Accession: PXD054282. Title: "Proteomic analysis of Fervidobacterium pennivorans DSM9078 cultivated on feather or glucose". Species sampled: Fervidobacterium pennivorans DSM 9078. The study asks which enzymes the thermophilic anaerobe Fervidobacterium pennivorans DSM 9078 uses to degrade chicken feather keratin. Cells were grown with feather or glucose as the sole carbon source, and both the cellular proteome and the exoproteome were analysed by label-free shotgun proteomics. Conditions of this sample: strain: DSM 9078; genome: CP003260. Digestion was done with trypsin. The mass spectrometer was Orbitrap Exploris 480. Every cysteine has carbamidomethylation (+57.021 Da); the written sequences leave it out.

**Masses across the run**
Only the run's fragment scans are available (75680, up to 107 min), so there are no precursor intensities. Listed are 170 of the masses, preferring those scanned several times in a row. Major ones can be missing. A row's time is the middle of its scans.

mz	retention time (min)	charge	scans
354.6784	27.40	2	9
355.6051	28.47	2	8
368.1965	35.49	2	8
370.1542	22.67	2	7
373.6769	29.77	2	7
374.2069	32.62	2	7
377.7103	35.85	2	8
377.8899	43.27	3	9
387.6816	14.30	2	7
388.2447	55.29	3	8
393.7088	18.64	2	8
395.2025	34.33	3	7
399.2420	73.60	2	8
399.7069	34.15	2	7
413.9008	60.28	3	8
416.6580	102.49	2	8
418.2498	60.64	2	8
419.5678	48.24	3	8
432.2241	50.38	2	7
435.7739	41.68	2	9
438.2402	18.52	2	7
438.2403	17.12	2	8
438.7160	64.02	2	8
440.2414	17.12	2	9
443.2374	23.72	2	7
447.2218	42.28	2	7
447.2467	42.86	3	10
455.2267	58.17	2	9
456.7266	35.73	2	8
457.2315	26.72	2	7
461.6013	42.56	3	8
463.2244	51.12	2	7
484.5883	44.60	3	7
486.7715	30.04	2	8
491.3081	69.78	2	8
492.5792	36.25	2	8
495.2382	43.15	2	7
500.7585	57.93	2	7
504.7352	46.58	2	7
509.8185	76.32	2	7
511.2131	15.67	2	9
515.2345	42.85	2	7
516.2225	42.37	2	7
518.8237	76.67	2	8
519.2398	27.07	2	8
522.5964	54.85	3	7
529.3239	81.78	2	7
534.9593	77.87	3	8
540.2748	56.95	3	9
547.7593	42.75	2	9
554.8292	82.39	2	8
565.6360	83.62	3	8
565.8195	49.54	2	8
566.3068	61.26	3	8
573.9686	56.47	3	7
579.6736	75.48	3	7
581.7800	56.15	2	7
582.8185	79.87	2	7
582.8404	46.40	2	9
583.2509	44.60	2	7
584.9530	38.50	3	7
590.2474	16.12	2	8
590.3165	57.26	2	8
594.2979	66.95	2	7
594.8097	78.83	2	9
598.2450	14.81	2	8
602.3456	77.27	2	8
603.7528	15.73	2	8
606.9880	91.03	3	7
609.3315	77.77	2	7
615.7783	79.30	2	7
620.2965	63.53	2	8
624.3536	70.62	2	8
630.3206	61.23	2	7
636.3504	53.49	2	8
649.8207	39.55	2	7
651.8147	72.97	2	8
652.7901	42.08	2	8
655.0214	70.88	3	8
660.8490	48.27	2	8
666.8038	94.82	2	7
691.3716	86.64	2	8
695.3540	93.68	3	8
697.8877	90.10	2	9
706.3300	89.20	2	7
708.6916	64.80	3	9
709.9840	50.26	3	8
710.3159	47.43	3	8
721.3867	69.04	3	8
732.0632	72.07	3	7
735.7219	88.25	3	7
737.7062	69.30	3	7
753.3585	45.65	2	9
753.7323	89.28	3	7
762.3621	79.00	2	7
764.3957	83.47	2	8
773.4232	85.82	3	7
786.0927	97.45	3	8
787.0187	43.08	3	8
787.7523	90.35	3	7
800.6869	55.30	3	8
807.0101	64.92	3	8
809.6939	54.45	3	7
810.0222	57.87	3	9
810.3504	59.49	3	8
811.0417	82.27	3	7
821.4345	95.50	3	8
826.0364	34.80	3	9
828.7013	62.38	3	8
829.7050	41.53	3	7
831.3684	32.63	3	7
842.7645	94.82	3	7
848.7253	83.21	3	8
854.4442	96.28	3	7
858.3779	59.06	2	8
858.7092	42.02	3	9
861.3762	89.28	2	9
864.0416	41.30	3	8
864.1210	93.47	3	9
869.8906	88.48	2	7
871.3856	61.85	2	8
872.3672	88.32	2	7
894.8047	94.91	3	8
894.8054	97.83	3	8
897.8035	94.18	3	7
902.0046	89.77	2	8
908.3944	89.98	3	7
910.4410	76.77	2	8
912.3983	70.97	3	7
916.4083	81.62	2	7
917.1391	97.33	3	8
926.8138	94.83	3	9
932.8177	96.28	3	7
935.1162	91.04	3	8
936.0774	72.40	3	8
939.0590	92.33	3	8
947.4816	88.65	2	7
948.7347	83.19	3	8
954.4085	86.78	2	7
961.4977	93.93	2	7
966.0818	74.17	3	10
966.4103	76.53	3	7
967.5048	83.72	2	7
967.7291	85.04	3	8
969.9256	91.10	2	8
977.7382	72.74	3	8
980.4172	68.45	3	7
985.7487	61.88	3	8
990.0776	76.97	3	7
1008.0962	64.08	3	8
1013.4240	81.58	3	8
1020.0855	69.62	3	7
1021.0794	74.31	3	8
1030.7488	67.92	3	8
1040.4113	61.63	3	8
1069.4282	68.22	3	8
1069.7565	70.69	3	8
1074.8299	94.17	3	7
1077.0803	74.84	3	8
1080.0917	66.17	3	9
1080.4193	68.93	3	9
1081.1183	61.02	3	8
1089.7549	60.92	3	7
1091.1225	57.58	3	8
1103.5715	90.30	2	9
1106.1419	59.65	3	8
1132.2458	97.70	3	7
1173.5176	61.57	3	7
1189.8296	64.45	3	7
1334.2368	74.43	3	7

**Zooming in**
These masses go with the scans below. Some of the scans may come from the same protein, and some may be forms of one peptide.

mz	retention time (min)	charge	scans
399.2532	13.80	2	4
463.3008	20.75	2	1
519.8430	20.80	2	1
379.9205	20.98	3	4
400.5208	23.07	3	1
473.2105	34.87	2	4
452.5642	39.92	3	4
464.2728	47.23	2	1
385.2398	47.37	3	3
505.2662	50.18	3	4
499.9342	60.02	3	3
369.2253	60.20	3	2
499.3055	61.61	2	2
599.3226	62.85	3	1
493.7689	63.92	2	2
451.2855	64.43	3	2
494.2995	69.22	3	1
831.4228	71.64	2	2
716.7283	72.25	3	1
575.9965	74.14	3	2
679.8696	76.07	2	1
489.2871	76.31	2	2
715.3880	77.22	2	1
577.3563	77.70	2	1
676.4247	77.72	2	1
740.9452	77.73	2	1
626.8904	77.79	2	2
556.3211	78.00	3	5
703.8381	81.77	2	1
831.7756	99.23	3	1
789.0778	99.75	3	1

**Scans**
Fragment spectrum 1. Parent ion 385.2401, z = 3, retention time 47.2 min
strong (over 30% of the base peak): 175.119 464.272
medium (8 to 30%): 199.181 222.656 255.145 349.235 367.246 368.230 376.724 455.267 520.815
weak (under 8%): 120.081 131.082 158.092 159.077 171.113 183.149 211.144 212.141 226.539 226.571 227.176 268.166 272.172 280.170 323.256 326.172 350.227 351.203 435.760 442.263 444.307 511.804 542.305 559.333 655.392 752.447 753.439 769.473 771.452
Putative peptide: IIGTPIDLRR
Confidence: 99%
What each peak is:
131.082 int. GT-CO
158.092 y1-NH3
159.077 int. GT
171.113 int. IG
175.119 y1
183.149 int. PI-CO
199.181 a2
211.144 int. PI
222.656 y3++
227.176 b2
280.170 y4++
326.172 int. PID
376.724 y6-NH3++
435.760 y7++
444.307 y3
455.267 y8-H2O++
464.272 y8++
511.804 y9-H2O++
520.815 y9++
542.305 y4-NH3
559.333 y4
655.392 y5-NH3
752.447 y6-NH3
769.473 y6

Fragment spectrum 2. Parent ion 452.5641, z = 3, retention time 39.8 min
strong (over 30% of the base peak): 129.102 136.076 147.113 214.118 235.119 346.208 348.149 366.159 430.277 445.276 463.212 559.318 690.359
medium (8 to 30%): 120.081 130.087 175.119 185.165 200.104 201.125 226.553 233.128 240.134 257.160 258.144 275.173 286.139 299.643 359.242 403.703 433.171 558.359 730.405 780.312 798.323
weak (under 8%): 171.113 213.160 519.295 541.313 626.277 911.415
Putative peptide: HPMPYGDLVAQK
Confidence: 99%
What each peak is:
129.102 y1-H2O
130.087 y1-NH3
136.076 Imm-Y
147.113 y1
171.113 int. VA
185.165 int. LV-CO
200.104 int. AQ
213.160 int. LV
235.119 b2
257.160 y2-H2O
258.144 y2-NH3
275.173 y2
286.139 int. GDL
346.208 y3
348.149 b3-H2O
366.159 b3
433.171 int. PYGD
445.276 y4
463.212 b4
558.359 y5
626.277 b5
730.405 y7
780.312 b7-H2O
798.323 b7
911.415 b8

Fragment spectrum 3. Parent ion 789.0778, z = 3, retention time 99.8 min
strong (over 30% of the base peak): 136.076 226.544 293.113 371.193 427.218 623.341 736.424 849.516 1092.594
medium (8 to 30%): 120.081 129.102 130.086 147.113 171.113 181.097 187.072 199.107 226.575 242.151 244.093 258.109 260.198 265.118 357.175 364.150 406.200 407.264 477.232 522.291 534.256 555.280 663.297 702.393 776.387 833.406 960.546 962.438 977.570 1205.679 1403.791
Putative peptide: YELQEIGEPTLDQILTDFLK
Confidence: 99%
What each peak is:
120.081 Imm-F
129.102 y1-H2O
130.086 y1-NH3
136.076 Imm-Y
147.113 y1
171.113 int. IG
181.097 int. PT-H2O
187.072 int. GE
199.107 int. PT
242.151 int. LQ
244.093 int. DQ
258.109 int. QE
260.198 y2
265.118 a2
293.113 b2
357.175 int. LDQ
364.150 int. TDF
371.193 int. ELQ
406.200 b3
407.264 y3
427.218 int. PTLD
477.232 int. LTDF
522.291 y4
534.256 b4
555.280 int. PTLDQ
623.341 y5
663.297 b5
702.393 y12++
736.424 y6
776.387 b6
833.406 b7
849.516 y7
960.546 y8-NH3
962.438 b8
977.570 y8
1092.594 y9
1205.679 y10
1403.791 y12

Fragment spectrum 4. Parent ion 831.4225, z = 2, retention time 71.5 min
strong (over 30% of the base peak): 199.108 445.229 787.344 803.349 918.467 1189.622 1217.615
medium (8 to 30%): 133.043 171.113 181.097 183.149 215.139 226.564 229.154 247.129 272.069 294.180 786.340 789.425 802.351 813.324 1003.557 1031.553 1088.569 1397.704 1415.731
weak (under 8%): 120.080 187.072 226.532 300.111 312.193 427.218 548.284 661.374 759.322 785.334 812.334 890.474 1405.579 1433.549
Putative peptide: VRYELQEIGEPTLD
Confidence: 99%
What each peak is:
247.129 y2
294.180 int. PTL-H2O
312.193 int. PTL
427.218 y4-H2O
445.229 y4
548.284 b4
661.374 b5
789.425 b6
890.474 a7
918.467 b7
1003.557 a8
1031.553 b8
1088.569 b9
1189.622 a10
1217.615 b10
1397.704 b12-H2O

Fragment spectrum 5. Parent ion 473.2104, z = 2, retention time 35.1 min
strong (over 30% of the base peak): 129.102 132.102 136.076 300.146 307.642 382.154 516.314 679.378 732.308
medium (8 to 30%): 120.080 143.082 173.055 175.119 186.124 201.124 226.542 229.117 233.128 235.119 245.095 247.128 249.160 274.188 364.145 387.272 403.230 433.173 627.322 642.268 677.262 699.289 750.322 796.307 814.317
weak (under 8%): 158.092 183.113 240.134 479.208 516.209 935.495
Putative peptide: HPM[Oxidation]PYGDL
Confidence: 99%
What each peak is:
132.102 y1
136.076 Imm-Y
229.117 y2-H2O
235.119 b2
247.128 y2
364.145 b3-H2O
382.154 b3
433.173 int. PYGD
479.208 b4
642.268 b5
677.262 int. PM[Oxidation]PYGD
699.289 b6
750.322 b7-CH4SO
796.307 b7-H2O
814.317 b7

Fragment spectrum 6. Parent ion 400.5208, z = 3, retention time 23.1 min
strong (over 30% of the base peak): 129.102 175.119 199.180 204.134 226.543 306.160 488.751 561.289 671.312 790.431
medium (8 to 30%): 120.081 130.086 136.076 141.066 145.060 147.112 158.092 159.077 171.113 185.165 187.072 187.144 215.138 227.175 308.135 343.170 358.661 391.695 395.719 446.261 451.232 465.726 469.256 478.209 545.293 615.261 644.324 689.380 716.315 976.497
Putative peptide: DGPTLTHGDMR
Confidence: 99%
What each peak is:
145.060 a2
158.092 y1-NH3
175.119 y1
306.160 y2
308.135 y5++
343.170 y9+++
358.661 y6++
465.726 y8++
478.209 y4
615.261 y5
716.315 y6

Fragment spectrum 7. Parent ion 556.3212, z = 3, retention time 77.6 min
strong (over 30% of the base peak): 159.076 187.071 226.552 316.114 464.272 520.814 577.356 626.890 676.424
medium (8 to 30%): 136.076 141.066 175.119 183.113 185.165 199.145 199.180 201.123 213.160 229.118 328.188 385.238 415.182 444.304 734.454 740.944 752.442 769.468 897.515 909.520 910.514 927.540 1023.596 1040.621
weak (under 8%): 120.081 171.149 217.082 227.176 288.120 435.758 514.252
Relative to scan 1, this peptide measures about 513.24 Da heavier. Shared peaks include that scan's y1, y3, y6, y7++, y8++ and y9++.
Putative peptide: DAEVVIIGTPIDLRR
Confidence: 99%
What each peak is:
159.076 a2
171.149 int. VV-CO
175.119 y1
185.165 int. VI-CO
187.071 b2
199.145 int. VV
199.180 int. II-CO
201.123 int. EV-CO
213.160 int. VI
227.176 int. II
229.118 int. EV
288.120 a3
316.114 b3
328.188 int. EVV
385.238 y6++
415.182 b4
435.758 y7++
444.304 y3
464.272 y8++
514.252 b5
520.814 y9++
577.356 y10++
626.890 y11++
676.424 y12++
740.944 y13++
752.442 y6-NH3
769.468 y6
909.520 y8-H2O
910.514 y8-NH3
927.540 y8
1023.596 y9-NH3
1040.621 y9

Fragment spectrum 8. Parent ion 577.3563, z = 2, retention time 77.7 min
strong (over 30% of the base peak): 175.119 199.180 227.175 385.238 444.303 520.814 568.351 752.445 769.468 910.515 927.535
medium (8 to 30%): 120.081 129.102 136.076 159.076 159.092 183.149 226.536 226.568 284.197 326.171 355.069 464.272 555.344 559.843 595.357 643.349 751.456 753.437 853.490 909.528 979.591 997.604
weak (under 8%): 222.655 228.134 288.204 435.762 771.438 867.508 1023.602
The same neutral mass as scan 1, at another charge, but 31 min later. Shared peaks include that scan's b2, y1, y3, y6, y7++, y8++ and y9++.
Putative peptide: IIGTPIDLRR
Confidence: 99%
What each peak is:
159.076 int. GT
175.119 y1
199.180 a2
227.175 b2
284.197 b3
326.171 int. PID
435.762 y7++
444.303 y3
464.272 y8++
520.814 y9++
568.351 precursor-H2O++
595.357 int. PIDLR
751.456 y6-H2O
752.445 y6-NH3
769.468 y6
853.490 y7-NH3
909.528 y8-H2O
910.515 y8-NH3
927.535 y8
979.591 b9
1023.602 y9-NH3

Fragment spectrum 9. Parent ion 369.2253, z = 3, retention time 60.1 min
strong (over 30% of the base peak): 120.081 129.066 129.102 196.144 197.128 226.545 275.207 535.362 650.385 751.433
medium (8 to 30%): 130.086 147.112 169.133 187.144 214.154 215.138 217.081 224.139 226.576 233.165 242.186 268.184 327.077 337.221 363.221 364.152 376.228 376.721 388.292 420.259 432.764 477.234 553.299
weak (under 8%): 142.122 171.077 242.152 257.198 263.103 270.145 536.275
Putative peptide: QILTDFLKK
Confidence: 99%
What each peak is:
120.081 Imm-F
129.102 y1-H2O
130.086 y1-NH3
147.112 y1
187.144 int. LT-CO
197.128 int. LT-H2O
214.154 a2
215.138 int. LT
217.081 int. TD
224.139 b2-H2O
242.152 b2
242.186 int. LK
257.198 y2-H2O
263.103 int. DF
268.184 y4++
275.207 y2
337.221 b3-H2O
363.221 precursor-H2O+++
364.152 int. TDF
388.292 y3
432.764 y7++
477.234 int. LTDF
535.362 y4
553.299 b5-H2O
650.385 y5
751.433 y6

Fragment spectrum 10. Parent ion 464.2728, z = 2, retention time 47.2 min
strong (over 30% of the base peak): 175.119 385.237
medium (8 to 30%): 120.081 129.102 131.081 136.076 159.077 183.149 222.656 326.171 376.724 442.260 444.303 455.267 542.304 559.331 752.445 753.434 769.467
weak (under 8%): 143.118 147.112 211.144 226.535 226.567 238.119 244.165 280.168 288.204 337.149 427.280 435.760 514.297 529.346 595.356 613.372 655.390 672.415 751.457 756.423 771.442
Against scan 8, the neutral mass is about 226.17 Da lighter. The peaks in common include that scan's y1, y3, y6 and y7++.
Putative peptide: GTPIDLRR
Confidence: 99%
What each peak is:
131.081 a2
159.077 b2
175.119 y1
183.149 int. PI-CO
211.144 int. PI
238.119 b3-H2O
280.168 y4++
326.171 int. PID
376.724 y6-NH3++
385.237 y6++
427.280 y3-NH3
435.760 y7++
444.303 y3
455.267 precursor-H2O++
542.304 y4-NH3
559.331 y4
595.356 int. PIDLR
655.390 y5-NH3
672.415 y5
751.457 y6-H2O
752.445 y6-NH3
769.467 y6

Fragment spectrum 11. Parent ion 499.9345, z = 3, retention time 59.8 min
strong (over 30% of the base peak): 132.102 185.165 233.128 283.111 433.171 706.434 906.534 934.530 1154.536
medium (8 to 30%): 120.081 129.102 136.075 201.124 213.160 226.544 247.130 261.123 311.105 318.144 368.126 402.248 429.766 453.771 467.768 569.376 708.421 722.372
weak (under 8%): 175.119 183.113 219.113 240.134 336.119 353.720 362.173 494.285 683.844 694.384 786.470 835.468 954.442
Relative to scan 5, the neutral mass is about 552.38 Da heavier. The peaks in common include that scan's y1 and y2. Shifted by that mass: scan 5's b3 to 934.530 (b8 here).
Putative peptide: VISIRHPMPYGDL
Confidence: 99%
What each peak is:
132.102 y1
136.075 Imm-Y
183.113 int. IS-H2O
185.165 a2
201.124 int. IS
213.160 b2
233.128 int. PY-CO
247.130 y2
261.123 int. PY
318.144 int. PYG
336.119 int. YGD
353.720 b6++
402.248 b7++
433.171 int. PYGD
467.768 b8++
494.285 int. SIRH
569.376 b5
683.844 b12++
706.434 b6
906.534 a8
934.530 b8

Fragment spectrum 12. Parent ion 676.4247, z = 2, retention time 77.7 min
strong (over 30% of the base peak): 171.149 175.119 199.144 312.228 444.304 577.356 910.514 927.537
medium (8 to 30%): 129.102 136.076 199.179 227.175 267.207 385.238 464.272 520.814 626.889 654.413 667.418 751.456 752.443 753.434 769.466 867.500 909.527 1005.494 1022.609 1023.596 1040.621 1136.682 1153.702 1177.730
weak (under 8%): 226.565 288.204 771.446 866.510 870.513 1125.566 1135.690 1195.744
Against scan 1, this peptide measures about 198.14 Da heavier. Recurring here: that scan's y1, y3, y6, y8++ and y9++.
Putative peptide: VVIIGTPIDLRR
Confidence: 99%
What each peak is:
171.149 a2
175.119 y1
199.144 b2
199.179 int. II-CO
227.175 int. II
312.228 b3
385.238 y6++
444.304 y3
464.272 y8++
520.814 y9++
577.356 y10++
626.889 y11++
667.418 precursor-H2O++
751.456 y6-H2O
752.443 y6-NH3
769.466 y6
870.513 y7
909.527 y8-H2O
910.514 y8-NH3
927.537 y8
1022.609 y9-H2O
1023.596 y9-NH3
1040.621 y9
1135.690 y10-H2O
1136.682 y10-NH3
1153.702 y10
1177.730 b11

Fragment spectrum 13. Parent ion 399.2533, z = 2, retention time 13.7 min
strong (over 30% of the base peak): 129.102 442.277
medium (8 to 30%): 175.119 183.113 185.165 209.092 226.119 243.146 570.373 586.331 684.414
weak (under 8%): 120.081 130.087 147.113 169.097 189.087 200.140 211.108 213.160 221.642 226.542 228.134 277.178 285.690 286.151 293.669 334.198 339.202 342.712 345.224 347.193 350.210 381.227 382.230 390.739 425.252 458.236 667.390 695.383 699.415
Putative peptide: LNKPAVR
Confidence: 95%
What each peak is:
169.097 int. PA
175.119 y1
200.140 a2
211.108 b2-NH3
221.642 y4++
228.134 b2
243.146 int. NK
277.178 y5-NH3++
285.690 y5++
334.198 y6-NH3++
339.202 b3-NH3
342.712 y6++
345.224 y3
390.739 precursor-NH3++
425.252 y4-NH3
442.277 y4
570.373 y5
667.390 y6-NH3
684.414 y6

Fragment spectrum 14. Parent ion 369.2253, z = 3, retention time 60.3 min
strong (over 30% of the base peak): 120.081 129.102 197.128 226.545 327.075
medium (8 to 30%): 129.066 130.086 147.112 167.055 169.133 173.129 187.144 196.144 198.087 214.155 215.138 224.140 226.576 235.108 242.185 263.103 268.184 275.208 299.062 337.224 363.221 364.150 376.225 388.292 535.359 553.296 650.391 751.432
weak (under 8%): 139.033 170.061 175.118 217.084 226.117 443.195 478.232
Same precursor as scan 9 and at about the same time. Shared peaks include scan 9's y1, y2, y3, y4, y4++, y5 and y6.
Putative peptide: QILTDFLKK
Confidence: 99%
What each peak is:
120.081 Imm-F
129.102 y1-H2O
130.086 y1-NH3
147.112 y1
187.144 int. LT-CO
197.128 int. LT-H2O
214.155 a2
215.138 int. LT
217.084 int. TD
224.140 b2-H2O
235.108 int. DF-CO
242.185 int. LK
263.103 int. DF
268.184 y4++
275.208 y2
337.224 b3-H2O
363.221 precursor-H2O+++
364.150 int. TDF
376.225 y6++
388.292 y3
535.359 y4
553.296 b5-H2O
650.391 y5
751.432 y6

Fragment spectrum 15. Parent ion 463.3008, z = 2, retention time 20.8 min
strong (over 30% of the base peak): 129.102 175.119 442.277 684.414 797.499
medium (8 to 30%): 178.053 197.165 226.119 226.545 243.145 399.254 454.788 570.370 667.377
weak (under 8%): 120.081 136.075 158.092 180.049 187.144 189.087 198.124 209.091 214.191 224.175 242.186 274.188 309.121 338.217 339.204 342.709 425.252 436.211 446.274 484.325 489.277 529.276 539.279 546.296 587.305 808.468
Against scan 13, the neutral mass is about 128.09 Da heavier. The peaks in common include that scan's y1, y4, y5, y6 and y6++.
Putative peptide: KLNKPAVR
Confidence: 99%
What each peak is:
158.092 y1-NH3
175.119 y1
214.191 a2
224.175 b2-H2O
242.186 b2
243.145 int. NK
274.188 y2
338.217 b3-H2O
339.204 b3-NH3
342.709 y6++
399.254 y7++
425.252 y4-NH3
442.277 y4
454.788 precursor-NH3++
484.325 b4
570.370 y5
684.414 y6
797.499 y7

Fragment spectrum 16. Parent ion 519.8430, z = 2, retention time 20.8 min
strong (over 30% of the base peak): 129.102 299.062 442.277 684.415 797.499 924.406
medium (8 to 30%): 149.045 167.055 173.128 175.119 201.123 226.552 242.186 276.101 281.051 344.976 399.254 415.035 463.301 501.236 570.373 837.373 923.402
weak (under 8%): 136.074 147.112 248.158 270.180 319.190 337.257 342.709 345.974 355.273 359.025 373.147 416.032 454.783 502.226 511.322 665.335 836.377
Compared with scan 15, this peptide measures about 113.08 Da heavier. Shared peaks include scan 15's y1, y4, y5, y6, y6++, y7 and y7++. Shifted by that mass: scan 15's b2 to 355.273 (b3 here).
Putative peptide: LKLNKPAVR
Confidence: 99%
What each peak is:
175.119 y1
242.186 b2
337.257 b3-H2O
342.709 y6++
355.273 b3
399.254 y7++
442.277 y4
454.783 y8-NH3++
463.301 y8++
570.373 y5
684.415 y6
797.499 y7

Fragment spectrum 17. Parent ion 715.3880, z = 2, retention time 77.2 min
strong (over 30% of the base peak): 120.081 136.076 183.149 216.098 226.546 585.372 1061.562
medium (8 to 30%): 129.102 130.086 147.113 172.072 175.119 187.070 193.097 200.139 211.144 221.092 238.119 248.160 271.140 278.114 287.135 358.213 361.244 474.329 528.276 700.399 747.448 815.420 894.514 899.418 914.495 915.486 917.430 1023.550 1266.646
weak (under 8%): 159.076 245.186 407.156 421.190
Putative peptide: ASPIFVDDPSLIR
Confidence: 99%
What each peak is:
120.081 Imm-F
159.076 b2
175.119 y1
238.119 b3-H2O
358.213 int. PIF
585.372 y5
700.399 y6
815.420 y7
914.495 y8
1061.562 y9

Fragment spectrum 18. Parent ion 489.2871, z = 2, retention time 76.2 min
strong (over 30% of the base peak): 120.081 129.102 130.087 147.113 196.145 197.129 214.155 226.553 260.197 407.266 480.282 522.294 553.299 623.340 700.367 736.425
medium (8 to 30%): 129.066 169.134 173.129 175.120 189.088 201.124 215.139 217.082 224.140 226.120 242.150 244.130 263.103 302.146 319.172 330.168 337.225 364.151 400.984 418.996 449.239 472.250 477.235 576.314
Against scan 9, this peptide measures about 128.09 Da lighter. The peaks in common include scan 9's b2 and y1. Moved by the same mass: scan 9's y3 to 260.197 (y2 here), y4 to 407.266 (y3 here), y5 to 522.294 (y4 here), y6 to 623.340 (y5 here).
Putative peptide: QILTDFLK
Confidence: 99%
What each peak is:
120.081 Imm-F
129.102 y1-H2O
130.087 y1-NH3
147.113 y1
189.088 int. TD-CO
197.129 int. LT-H2O
214.155 a2
215.139 int. LT
217.082 int. TD
224.140 b2-H2O
242.150 b2
260.197 y2
263.103 int. DF
330.168 int. LTD
337.225 b3-H2O
364.151 int. TDF
407.266 y3
477.235 int. LTDF
480.282 precursor-H2O++
522.294 y4
553.299 b5-H2O
623.340 y5
700.367 b6-H2O
736.425 y6

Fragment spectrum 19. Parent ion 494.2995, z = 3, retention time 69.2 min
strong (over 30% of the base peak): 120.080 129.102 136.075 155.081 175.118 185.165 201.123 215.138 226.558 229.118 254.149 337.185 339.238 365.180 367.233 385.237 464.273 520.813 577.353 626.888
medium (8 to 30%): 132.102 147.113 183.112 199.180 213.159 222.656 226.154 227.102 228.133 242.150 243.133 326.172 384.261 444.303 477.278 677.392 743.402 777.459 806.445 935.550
Compared with scan 12, this peptide measures about 129.04 Da heavier. Recurring here: scan 12's y1, y3, y6++, y8++, y9++, y10++ and y11++.
Putative peptide: EVVIIGTPIDLRR
Confidence: 99%
What each peak is:
175.118 y1
201.123 a2
222.656 y3++
229.118 b2
326.172 int. PID
385.237 y6++
444.303 y3
464.273 y8++
520.813 y9++
577.353 y10++
626.888 y11++

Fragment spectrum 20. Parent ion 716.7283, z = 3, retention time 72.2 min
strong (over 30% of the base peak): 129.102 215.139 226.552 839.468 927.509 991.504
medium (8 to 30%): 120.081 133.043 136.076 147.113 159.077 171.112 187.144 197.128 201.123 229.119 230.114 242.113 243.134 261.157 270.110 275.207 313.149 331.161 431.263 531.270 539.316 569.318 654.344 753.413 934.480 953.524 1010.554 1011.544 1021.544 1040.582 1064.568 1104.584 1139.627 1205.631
Putative peptide: EIIDPRPFAVGSIVDTYKK
Confidence: 99%
What each peak is:
120.081 Imm-F
129.102 y1-H2O
136.076 Imm-Y
147.113 y1
171.112 int. AV
201.123 int. SI
215.139 a2
229.119 int. ID
243.134 b2
261.157 y4-H2O++
275.207 y2
539.316 y4
569.318 int. PRPFA
654.344 y5
753.413 y6
839.468 y15++
953.524 y8
1010.554 y9
1021.544 b9-H2O

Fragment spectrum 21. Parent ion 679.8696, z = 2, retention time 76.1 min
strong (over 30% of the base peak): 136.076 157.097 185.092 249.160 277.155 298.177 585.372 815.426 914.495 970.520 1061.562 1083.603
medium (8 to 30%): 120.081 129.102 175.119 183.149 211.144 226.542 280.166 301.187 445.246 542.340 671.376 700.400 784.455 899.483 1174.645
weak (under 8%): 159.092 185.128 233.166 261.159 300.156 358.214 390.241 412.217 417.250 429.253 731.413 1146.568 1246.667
Relative to scan 17, the neutral mass is about 71.04 Da lighter. Shared peaks include scan 17's y1, y5, y6, y7, y8 and y9.
Putative peptide: SPIFVDDPSLIR
Confidence: 99%
What each peak is:
120.081 Imm-F
157.097 a2
175.119 y1
183.149 int. PI-CO
185.092 b2
211.144 int. PI
233.166 int. IF-CO
261.159 int. IF
280.166 b3-H2O
298.177 b3
358.214 int. PIF
417.250 a4
445.246 b4
585.372 y5
700.400 y6
815.426 y7
914.495 y8
1061.562 y9
1174.645 y10

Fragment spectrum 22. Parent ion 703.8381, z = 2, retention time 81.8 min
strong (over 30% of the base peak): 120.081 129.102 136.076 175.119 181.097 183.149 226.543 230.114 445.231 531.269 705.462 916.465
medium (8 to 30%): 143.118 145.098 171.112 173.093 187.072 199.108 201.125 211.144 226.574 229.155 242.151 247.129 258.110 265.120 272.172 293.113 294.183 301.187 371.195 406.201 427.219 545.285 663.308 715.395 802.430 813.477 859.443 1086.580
Against scan 4, this peptide measures about 255.17 Da lighter. Recurring here: that scan's y2 and y4. Moved by the same mass: scan 4's b4 to 293.113 (b2 here), b5 to 406.201 (b3 here), b7 to 663.308 (b5 here).
Putative peptide: YELQEIGEPTLD
Confidence: 85%
What each peak is:
136.076 Imm-Y
247.129 y2
265.120 a2
293.113 b2
406.201 b3
427.219 y4-H2O
445.231 y4
663.308 b5

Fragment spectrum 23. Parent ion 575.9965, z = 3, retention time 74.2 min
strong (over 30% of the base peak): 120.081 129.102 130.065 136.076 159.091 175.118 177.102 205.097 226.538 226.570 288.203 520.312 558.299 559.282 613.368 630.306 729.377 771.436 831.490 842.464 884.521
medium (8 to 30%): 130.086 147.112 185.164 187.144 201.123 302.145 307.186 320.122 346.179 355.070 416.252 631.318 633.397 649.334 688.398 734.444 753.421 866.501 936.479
Putative peptide: KSDAEVVIIGTPIDLR
Confidence: 90%
What each peak is:
175.118 y1
288.203 y2
307.186 y5++
613.368 y5
630.306 b6
729.377 b7
753.421 y7-H2O
771.436 y7
842.464 b8
866.501 y8-H2O
884.521 y8

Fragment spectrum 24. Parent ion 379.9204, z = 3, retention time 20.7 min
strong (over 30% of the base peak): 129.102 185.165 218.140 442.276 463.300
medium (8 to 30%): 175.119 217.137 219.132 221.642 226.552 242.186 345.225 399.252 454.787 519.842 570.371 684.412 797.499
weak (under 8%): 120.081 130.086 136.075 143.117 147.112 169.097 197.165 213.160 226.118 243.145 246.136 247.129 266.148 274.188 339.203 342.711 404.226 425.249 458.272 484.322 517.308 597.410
Compared with scan 16, this peptide measures about 99.07 Da heavier. The peaks in common include that scan's y1, y4, y5, y6, y6++, y7, y7++ and y8++.
Putative peptide: VLKLNKPAVR
Confidence: 99%
What each peak is:
169.097 int. PA
175.119 y1
185.165 a2
213.160 b2
221.642 y4++
242.186 int. LK
243.145 int. NK
274.188 y2
342.711 y6++
345.225 y3
399.252 y7++
425.249 y4-NH3
442.276 y4
454.787 y8-NH3++
463.300 y8++
484.322 int. KLNK
519.842 y9++
570.371 y5
684.412 y6
797.499 y7

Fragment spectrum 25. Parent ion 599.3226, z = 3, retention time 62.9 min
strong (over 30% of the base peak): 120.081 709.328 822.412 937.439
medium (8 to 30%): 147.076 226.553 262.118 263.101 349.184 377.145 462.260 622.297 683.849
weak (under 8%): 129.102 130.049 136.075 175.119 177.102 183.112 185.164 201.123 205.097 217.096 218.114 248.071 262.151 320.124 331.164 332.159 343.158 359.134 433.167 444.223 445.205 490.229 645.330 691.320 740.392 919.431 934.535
Putative peptide: VISIRHPMPYGDLVAQ
Confidence: 80%
What each peak is:
130.049 y1-NH3
136.075 Imm-Y
147.076 y1
185.164 a2
218.114 y2
683.849 b12++
740.392 b13++
934.535 b8

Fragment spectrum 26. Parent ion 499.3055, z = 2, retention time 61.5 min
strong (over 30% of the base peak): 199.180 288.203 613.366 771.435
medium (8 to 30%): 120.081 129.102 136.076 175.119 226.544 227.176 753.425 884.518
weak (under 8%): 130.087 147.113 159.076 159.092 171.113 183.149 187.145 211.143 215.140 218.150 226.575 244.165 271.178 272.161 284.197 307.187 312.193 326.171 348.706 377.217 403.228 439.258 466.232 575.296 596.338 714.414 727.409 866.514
Compared with scan 8, this peptide measures about 156.10 Da lighter. The peaks in common include that scan's b2, b3 and y1. Shifted by that mass: that scan's y3 to 288.203 (y2 here), y6 to 613.366 (y5 here), y8 to 771.435 (y7 here).
Putative peptide: IIGTPIDLR
Confidence: 99%
What each peak is:
159.076 int. GT
171.113 int. IG
175.119 y1
183.149 int. PI-CO
199.180 a2
211.143 int. PI
227.176 b2
271.178 y2-NH3
272.161 int. IGT
284.197 b3
288.203 y2
307.187 y5++
312.193 int. TPI
326.171 int. PID
348.706 y6-H2O++
377.217 y7-H2O++
403.228 y3
439.258 int. PIDL
596.338 y5-NH3
613.366 y5
714.414 y6
753.425 y7-H2O
771.435 y7
866.514 y8-H2O
884.518 y8

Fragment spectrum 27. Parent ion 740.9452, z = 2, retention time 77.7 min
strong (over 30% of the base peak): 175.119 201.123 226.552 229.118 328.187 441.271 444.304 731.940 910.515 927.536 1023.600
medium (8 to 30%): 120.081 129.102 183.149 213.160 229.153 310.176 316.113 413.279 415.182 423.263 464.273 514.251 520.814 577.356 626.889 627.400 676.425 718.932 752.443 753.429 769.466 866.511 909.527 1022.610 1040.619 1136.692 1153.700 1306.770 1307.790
The same neutral mass as scan 19, in a different charge state, but 9 min later. Recurring here: scan 19's b2, y1, y3, y8++, y9++, y10++ and y11++.
Putative peptide: EVVIIGTPIDLRR
Confidence: 99%
What each peak is:
175.119 y1
201.123 a2
213.160 int. VI
229.118 b2
310.176 b3-H2O
328.187 b3
423.263 b4-H2O
441.271 b4
444.304 y3
464.273 y8++
520.814 y9++
577.356 y10++
626.889 y11++
676.425 y12++
731.940 precursor-H2O++
752.443 y6-NH3
769.466 y6
909.527 y8-H2O
910.515 y8-NH3
927.536 y8
1022.610 y9-H2O
1023.600 y9-NH3
1040.619 y9
1153.700 y10
1306.770 b12

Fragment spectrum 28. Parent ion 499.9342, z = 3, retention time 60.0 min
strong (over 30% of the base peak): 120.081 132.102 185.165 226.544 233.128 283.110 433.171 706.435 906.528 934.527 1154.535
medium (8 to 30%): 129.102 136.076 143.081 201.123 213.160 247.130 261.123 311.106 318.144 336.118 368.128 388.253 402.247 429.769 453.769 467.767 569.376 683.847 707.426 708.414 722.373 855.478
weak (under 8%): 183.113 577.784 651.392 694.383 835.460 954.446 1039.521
The same precursor as scan 11 and at about the same time. Recurring here: that scan's b5, b6, b7++, b8, b8++, b12++, y1 and y2.
Putative peptide: VISIRHPMPYGDL
Confidence: 99%
What each peak is:
132.102 y1
136.076 Imm-Y
183.113 int. IS-H2O
185.165 a2
201.123 int. IS
213.160 b2
233.128 int. PY-CO
247.130 y2
261.123 int. PY
318.144 int. PYG
336.118 int. YGD
402.247 b7++
433.171 int. PYGD
467.767 b8++
569.376 b5
683.847 b12++
706.435 b6
906.528 a8
934.527 b8

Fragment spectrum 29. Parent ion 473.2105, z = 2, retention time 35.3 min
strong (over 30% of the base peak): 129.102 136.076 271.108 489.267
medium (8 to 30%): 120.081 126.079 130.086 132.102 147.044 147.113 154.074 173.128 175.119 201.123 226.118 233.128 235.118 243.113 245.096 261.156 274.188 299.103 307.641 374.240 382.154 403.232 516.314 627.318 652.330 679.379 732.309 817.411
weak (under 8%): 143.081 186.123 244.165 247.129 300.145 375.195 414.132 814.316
Same precursor as scan 5 and at about the same time. Shared peaks include that scan's b2, b3, b7, y1 and y2.
Putative peptide: HPM[Oxidation]PYGDL
Confidence: 50%
What each peak is:
132.102 y1
136.076 Imm-Y
235.118 b2
247.129 y2
382.154 b3
814.316 b7

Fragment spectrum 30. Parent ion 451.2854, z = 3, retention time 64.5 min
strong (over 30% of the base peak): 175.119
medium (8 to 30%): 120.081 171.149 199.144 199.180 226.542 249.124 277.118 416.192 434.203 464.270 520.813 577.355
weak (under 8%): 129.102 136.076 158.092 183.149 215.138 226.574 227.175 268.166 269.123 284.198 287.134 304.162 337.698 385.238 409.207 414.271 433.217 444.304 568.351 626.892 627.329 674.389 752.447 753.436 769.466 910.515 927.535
The same neutral mass as scan 12, in a different charge state, but 13 min earlier. The peaks in common include that scan's y3, y6, y6++, y8, y8++, y9++, y10++ and y11++.
Putative peptide: VVIIGTPIDLRR
Confidence: 99%
What each peak is:
158.092 y1-NH3
171.149 a2
175.119 y1
199.144 b2
199.180 int. II-CO
227.175 int. II
284.198 int. IIG
385.238 y6++
444.304 y3
464.270 y8++
520.813 y9++
568.351 y10-H2O++
577.355 y10++
626.892 y11++
752.447 y6-NH3
769.466 y6
910.515 y8-NH3
927.535 y8

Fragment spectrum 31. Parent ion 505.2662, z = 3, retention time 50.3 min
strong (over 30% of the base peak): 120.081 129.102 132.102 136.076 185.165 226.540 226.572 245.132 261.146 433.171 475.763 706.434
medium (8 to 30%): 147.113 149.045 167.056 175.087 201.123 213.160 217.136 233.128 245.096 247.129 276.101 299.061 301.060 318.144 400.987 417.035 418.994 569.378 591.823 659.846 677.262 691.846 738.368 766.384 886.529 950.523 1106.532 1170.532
Compared with scan 11, this peptide measures about 16.00 Da heavier. Recurring here: scan 11's b2, b5, b6, y1 and y2. Moved by the same mass, divided by the ion's charge: that scan's b8 to 950.523, b8++ to 475.763, b12++ to 691.846.
Putative peptide: VISIRHPM[Oxidation]PYGDL
Confidence: 95%
What each peak is:
132.102 y1
136.076 Imm-Y
185.165 a2
213.160 b2
247.129 y2
318.144 int. PYG
433.171 int. PYGD
475.763 b8++
569.378 b5
677.262 int. PM[Oxidation]PYGD
691.846 b12++
706.434 b6
886.529 b8-CH4SO
950.523 b8

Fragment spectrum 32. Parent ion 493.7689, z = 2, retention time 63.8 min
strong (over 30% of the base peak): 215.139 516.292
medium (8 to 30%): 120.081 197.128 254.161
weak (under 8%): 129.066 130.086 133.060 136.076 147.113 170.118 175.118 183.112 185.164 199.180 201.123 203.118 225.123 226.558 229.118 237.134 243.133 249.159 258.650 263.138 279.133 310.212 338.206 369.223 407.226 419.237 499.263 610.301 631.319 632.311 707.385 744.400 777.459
Putative peptide: EIIDPRPF
Confidence: 99%
What each peak is:
120.081 Imm-F
201.123 int. ID-CO
215.139 a2
225.123 b2-H2O
229.118 int. ID
243.133 b2
254.161 int. PR
258.650 y4++
263.138 y2
338.206 b3-H2O
419.237 y3
499.263 y4-NH3
516.292 y4
631.319 y5
744.400 y6

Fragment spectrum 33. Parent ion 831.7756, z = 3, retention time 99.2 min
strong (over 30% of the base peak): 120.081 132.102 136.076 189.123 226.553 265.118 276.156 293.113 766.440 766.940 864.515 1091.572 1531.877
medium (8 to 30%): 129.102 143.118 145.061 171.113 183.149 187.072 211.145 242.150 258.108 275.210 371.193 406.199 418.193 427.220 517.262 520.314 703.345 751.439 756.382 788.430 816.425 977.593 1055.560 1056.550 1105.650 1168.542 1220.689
Compared with scan 3, this peptide measures about 128.09 Da heavier. The peaks in common include that scan's b2 and b3. Moved by the same mass: scan 3's y1 to 275.210 (y2 here), y5 to 751.439 (y6 here), y6 to 864.515 (y7 here), y7 to 977.593 (y8 here), y8 to 1105.650 (y9 here).
Putative peptide: YELQEIGEPTLDQILTDFLKK
Confidence: 90%
What each peak is:
120.081 Imm-F
129.102 y1-H2O
136.076 Imm-Y
265.118 a2
275.210 y2
293.113 b2
371.193 int. ELQ
406.199 b3
427.220 int. PTLD
751.439 y6
766.440 y13++
766.940 y13++ 13C
864.515 y7
977.593 y8
1105.650 y9
1220.689 y10
1531.877 y13

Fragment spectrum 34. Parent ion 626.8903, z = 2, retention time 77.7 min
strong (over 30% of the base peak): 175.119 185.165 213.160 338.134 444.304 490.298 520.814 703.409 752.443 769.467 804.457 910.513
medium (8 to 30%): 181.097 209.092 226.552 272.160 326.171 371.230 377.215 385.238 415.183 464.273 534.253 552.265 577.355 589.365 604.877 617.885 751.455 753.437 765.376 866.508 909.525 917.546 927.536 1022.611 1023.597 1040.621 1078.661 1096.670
Against scan 1, the neutral mass is about 99.07 Da heavier. The peaks in common include scan 1's y1, y3, y6, y8++ and y9++.
Putative peptide: VIIGTPIDLRR
Confidence: 99%
What each peak is:
175.119 y1
185.165 a2
213.160 b2
272.160 int. IGT
326.171 int. PID
385.238 y6++
444.304 y3
464.273 y8++
520.814 y9++
577.355 y10++
617.885 precursor-H2O++
751.455 y6-H2O
752.443 y6-NH3
769.467 y6
909.525 y8-H2O
910.513 y8-NH3
927.536 y8
1022.611 y9-H2O
1023.597 y9-NH3
1040.621 y9
1078.661 b10

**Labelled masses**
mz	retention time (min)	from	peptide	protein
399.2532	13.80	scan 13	LNKPAVR	GTPase (H9UC52)
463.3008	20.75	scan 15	KLNKPAVR	GTPase (H9UC52)
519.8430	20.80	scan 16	LKLNKPAVR	GTPase (H9UC52)
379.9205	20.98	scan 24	VLKLNKPAVR	GTPase (H9UC52)
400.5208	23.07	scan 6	DGPTLTHGDMR	GTPase (H9UC52)
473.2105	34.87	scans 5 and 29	HPM[Oxidation]PYGDL	GTPase (H9UC52)
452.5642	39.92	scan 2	HPMPYGDLVAQK	GTPase (H9UC52)
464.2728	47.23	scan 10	GTPIDLRR	GTPase (H9UC52)
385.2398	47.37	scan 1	IIGTPIDLRR	GTPase (H9UC52)
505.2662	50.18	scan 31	VISIRHPM[Oxidation]PYGDL	GTPase (H9UC52)
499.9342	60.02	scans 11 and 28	VISIRHPMPYGDL	GTPase (H9UC52)
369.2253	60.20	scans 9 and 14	QILTDFLKK	GTPase (H9UC52)
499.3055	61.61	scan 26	IIGTPIDLR	GTPase (H9UC52)
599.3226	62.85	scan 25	VISIRHPMPYGDLVAQ (uncertain)	GTPase (H9UC52), if the peptide is right
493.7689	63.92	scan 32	EIIDPRPF	GTPase (H9UC52)
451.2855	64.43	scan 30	VVIIGTPIDLRR	GTPase (H9UC52)
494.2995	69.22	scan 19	EVVIIGTPIDLRR	GTPase (H9UC52)
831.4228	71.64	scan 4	VRYELQEIGEPTLD	GTPase (H9UC52)
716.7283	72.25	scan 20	EIIDPRPFAVGSIVDTYKK	GTPase (H9UC52)
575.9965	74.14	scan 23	KSDAEVVIIGTPIDLR	GTPase (H9UC52)
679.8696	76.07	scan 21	SPIFVDDPSLIR	GTPase (H9UC52)
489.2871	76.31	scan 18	QILTDFLK	GTPase (H9UC52)
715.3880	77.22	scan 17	ASPIFVDDPSLIR	GTPase (H9UC52)
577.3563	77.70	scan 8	IIGTPIDLRR	GTPase (H9UC52)
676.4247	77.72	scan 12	VVIIGTPIDLRR	GTPase (H9UC52)
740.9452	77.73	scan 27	EVVIIGTPIDLRR	GTPase (H9UC52)
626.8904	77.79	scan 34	VIIGTPIDLRR	GTPase (H9UC52)
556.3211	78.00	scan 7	DAEVVIIGTPIDLRR	GTPase (H9UC52)
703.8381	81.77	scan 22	YELQEIGEPTLD	GTPase (H9UC52)
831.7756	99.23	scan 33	YELQEIGEPTLDQILTDFLKK	GTPase (H9UC52)
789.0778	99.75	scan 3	YELQEIGEPTLDQILTDFLK	GTPase (H9UC52)

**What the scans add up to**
- Scans 1, 2, 3, 4, 5, 6, 7, 8, 9, 10, 11, 12, 13, 14, 15, 16, 17, 18, 19, 20, 21, 22, 23, 24, 26, 27, 28, 30, 31, 32, 33 and 34: 26 peptides of GTPase (Ferpe_0985, H9UC52). These scans cover residues 154-170, 302-314, 323-333, 348-366 and 393-442 of its 447 residues. Scans 25 and 29 may belong here too.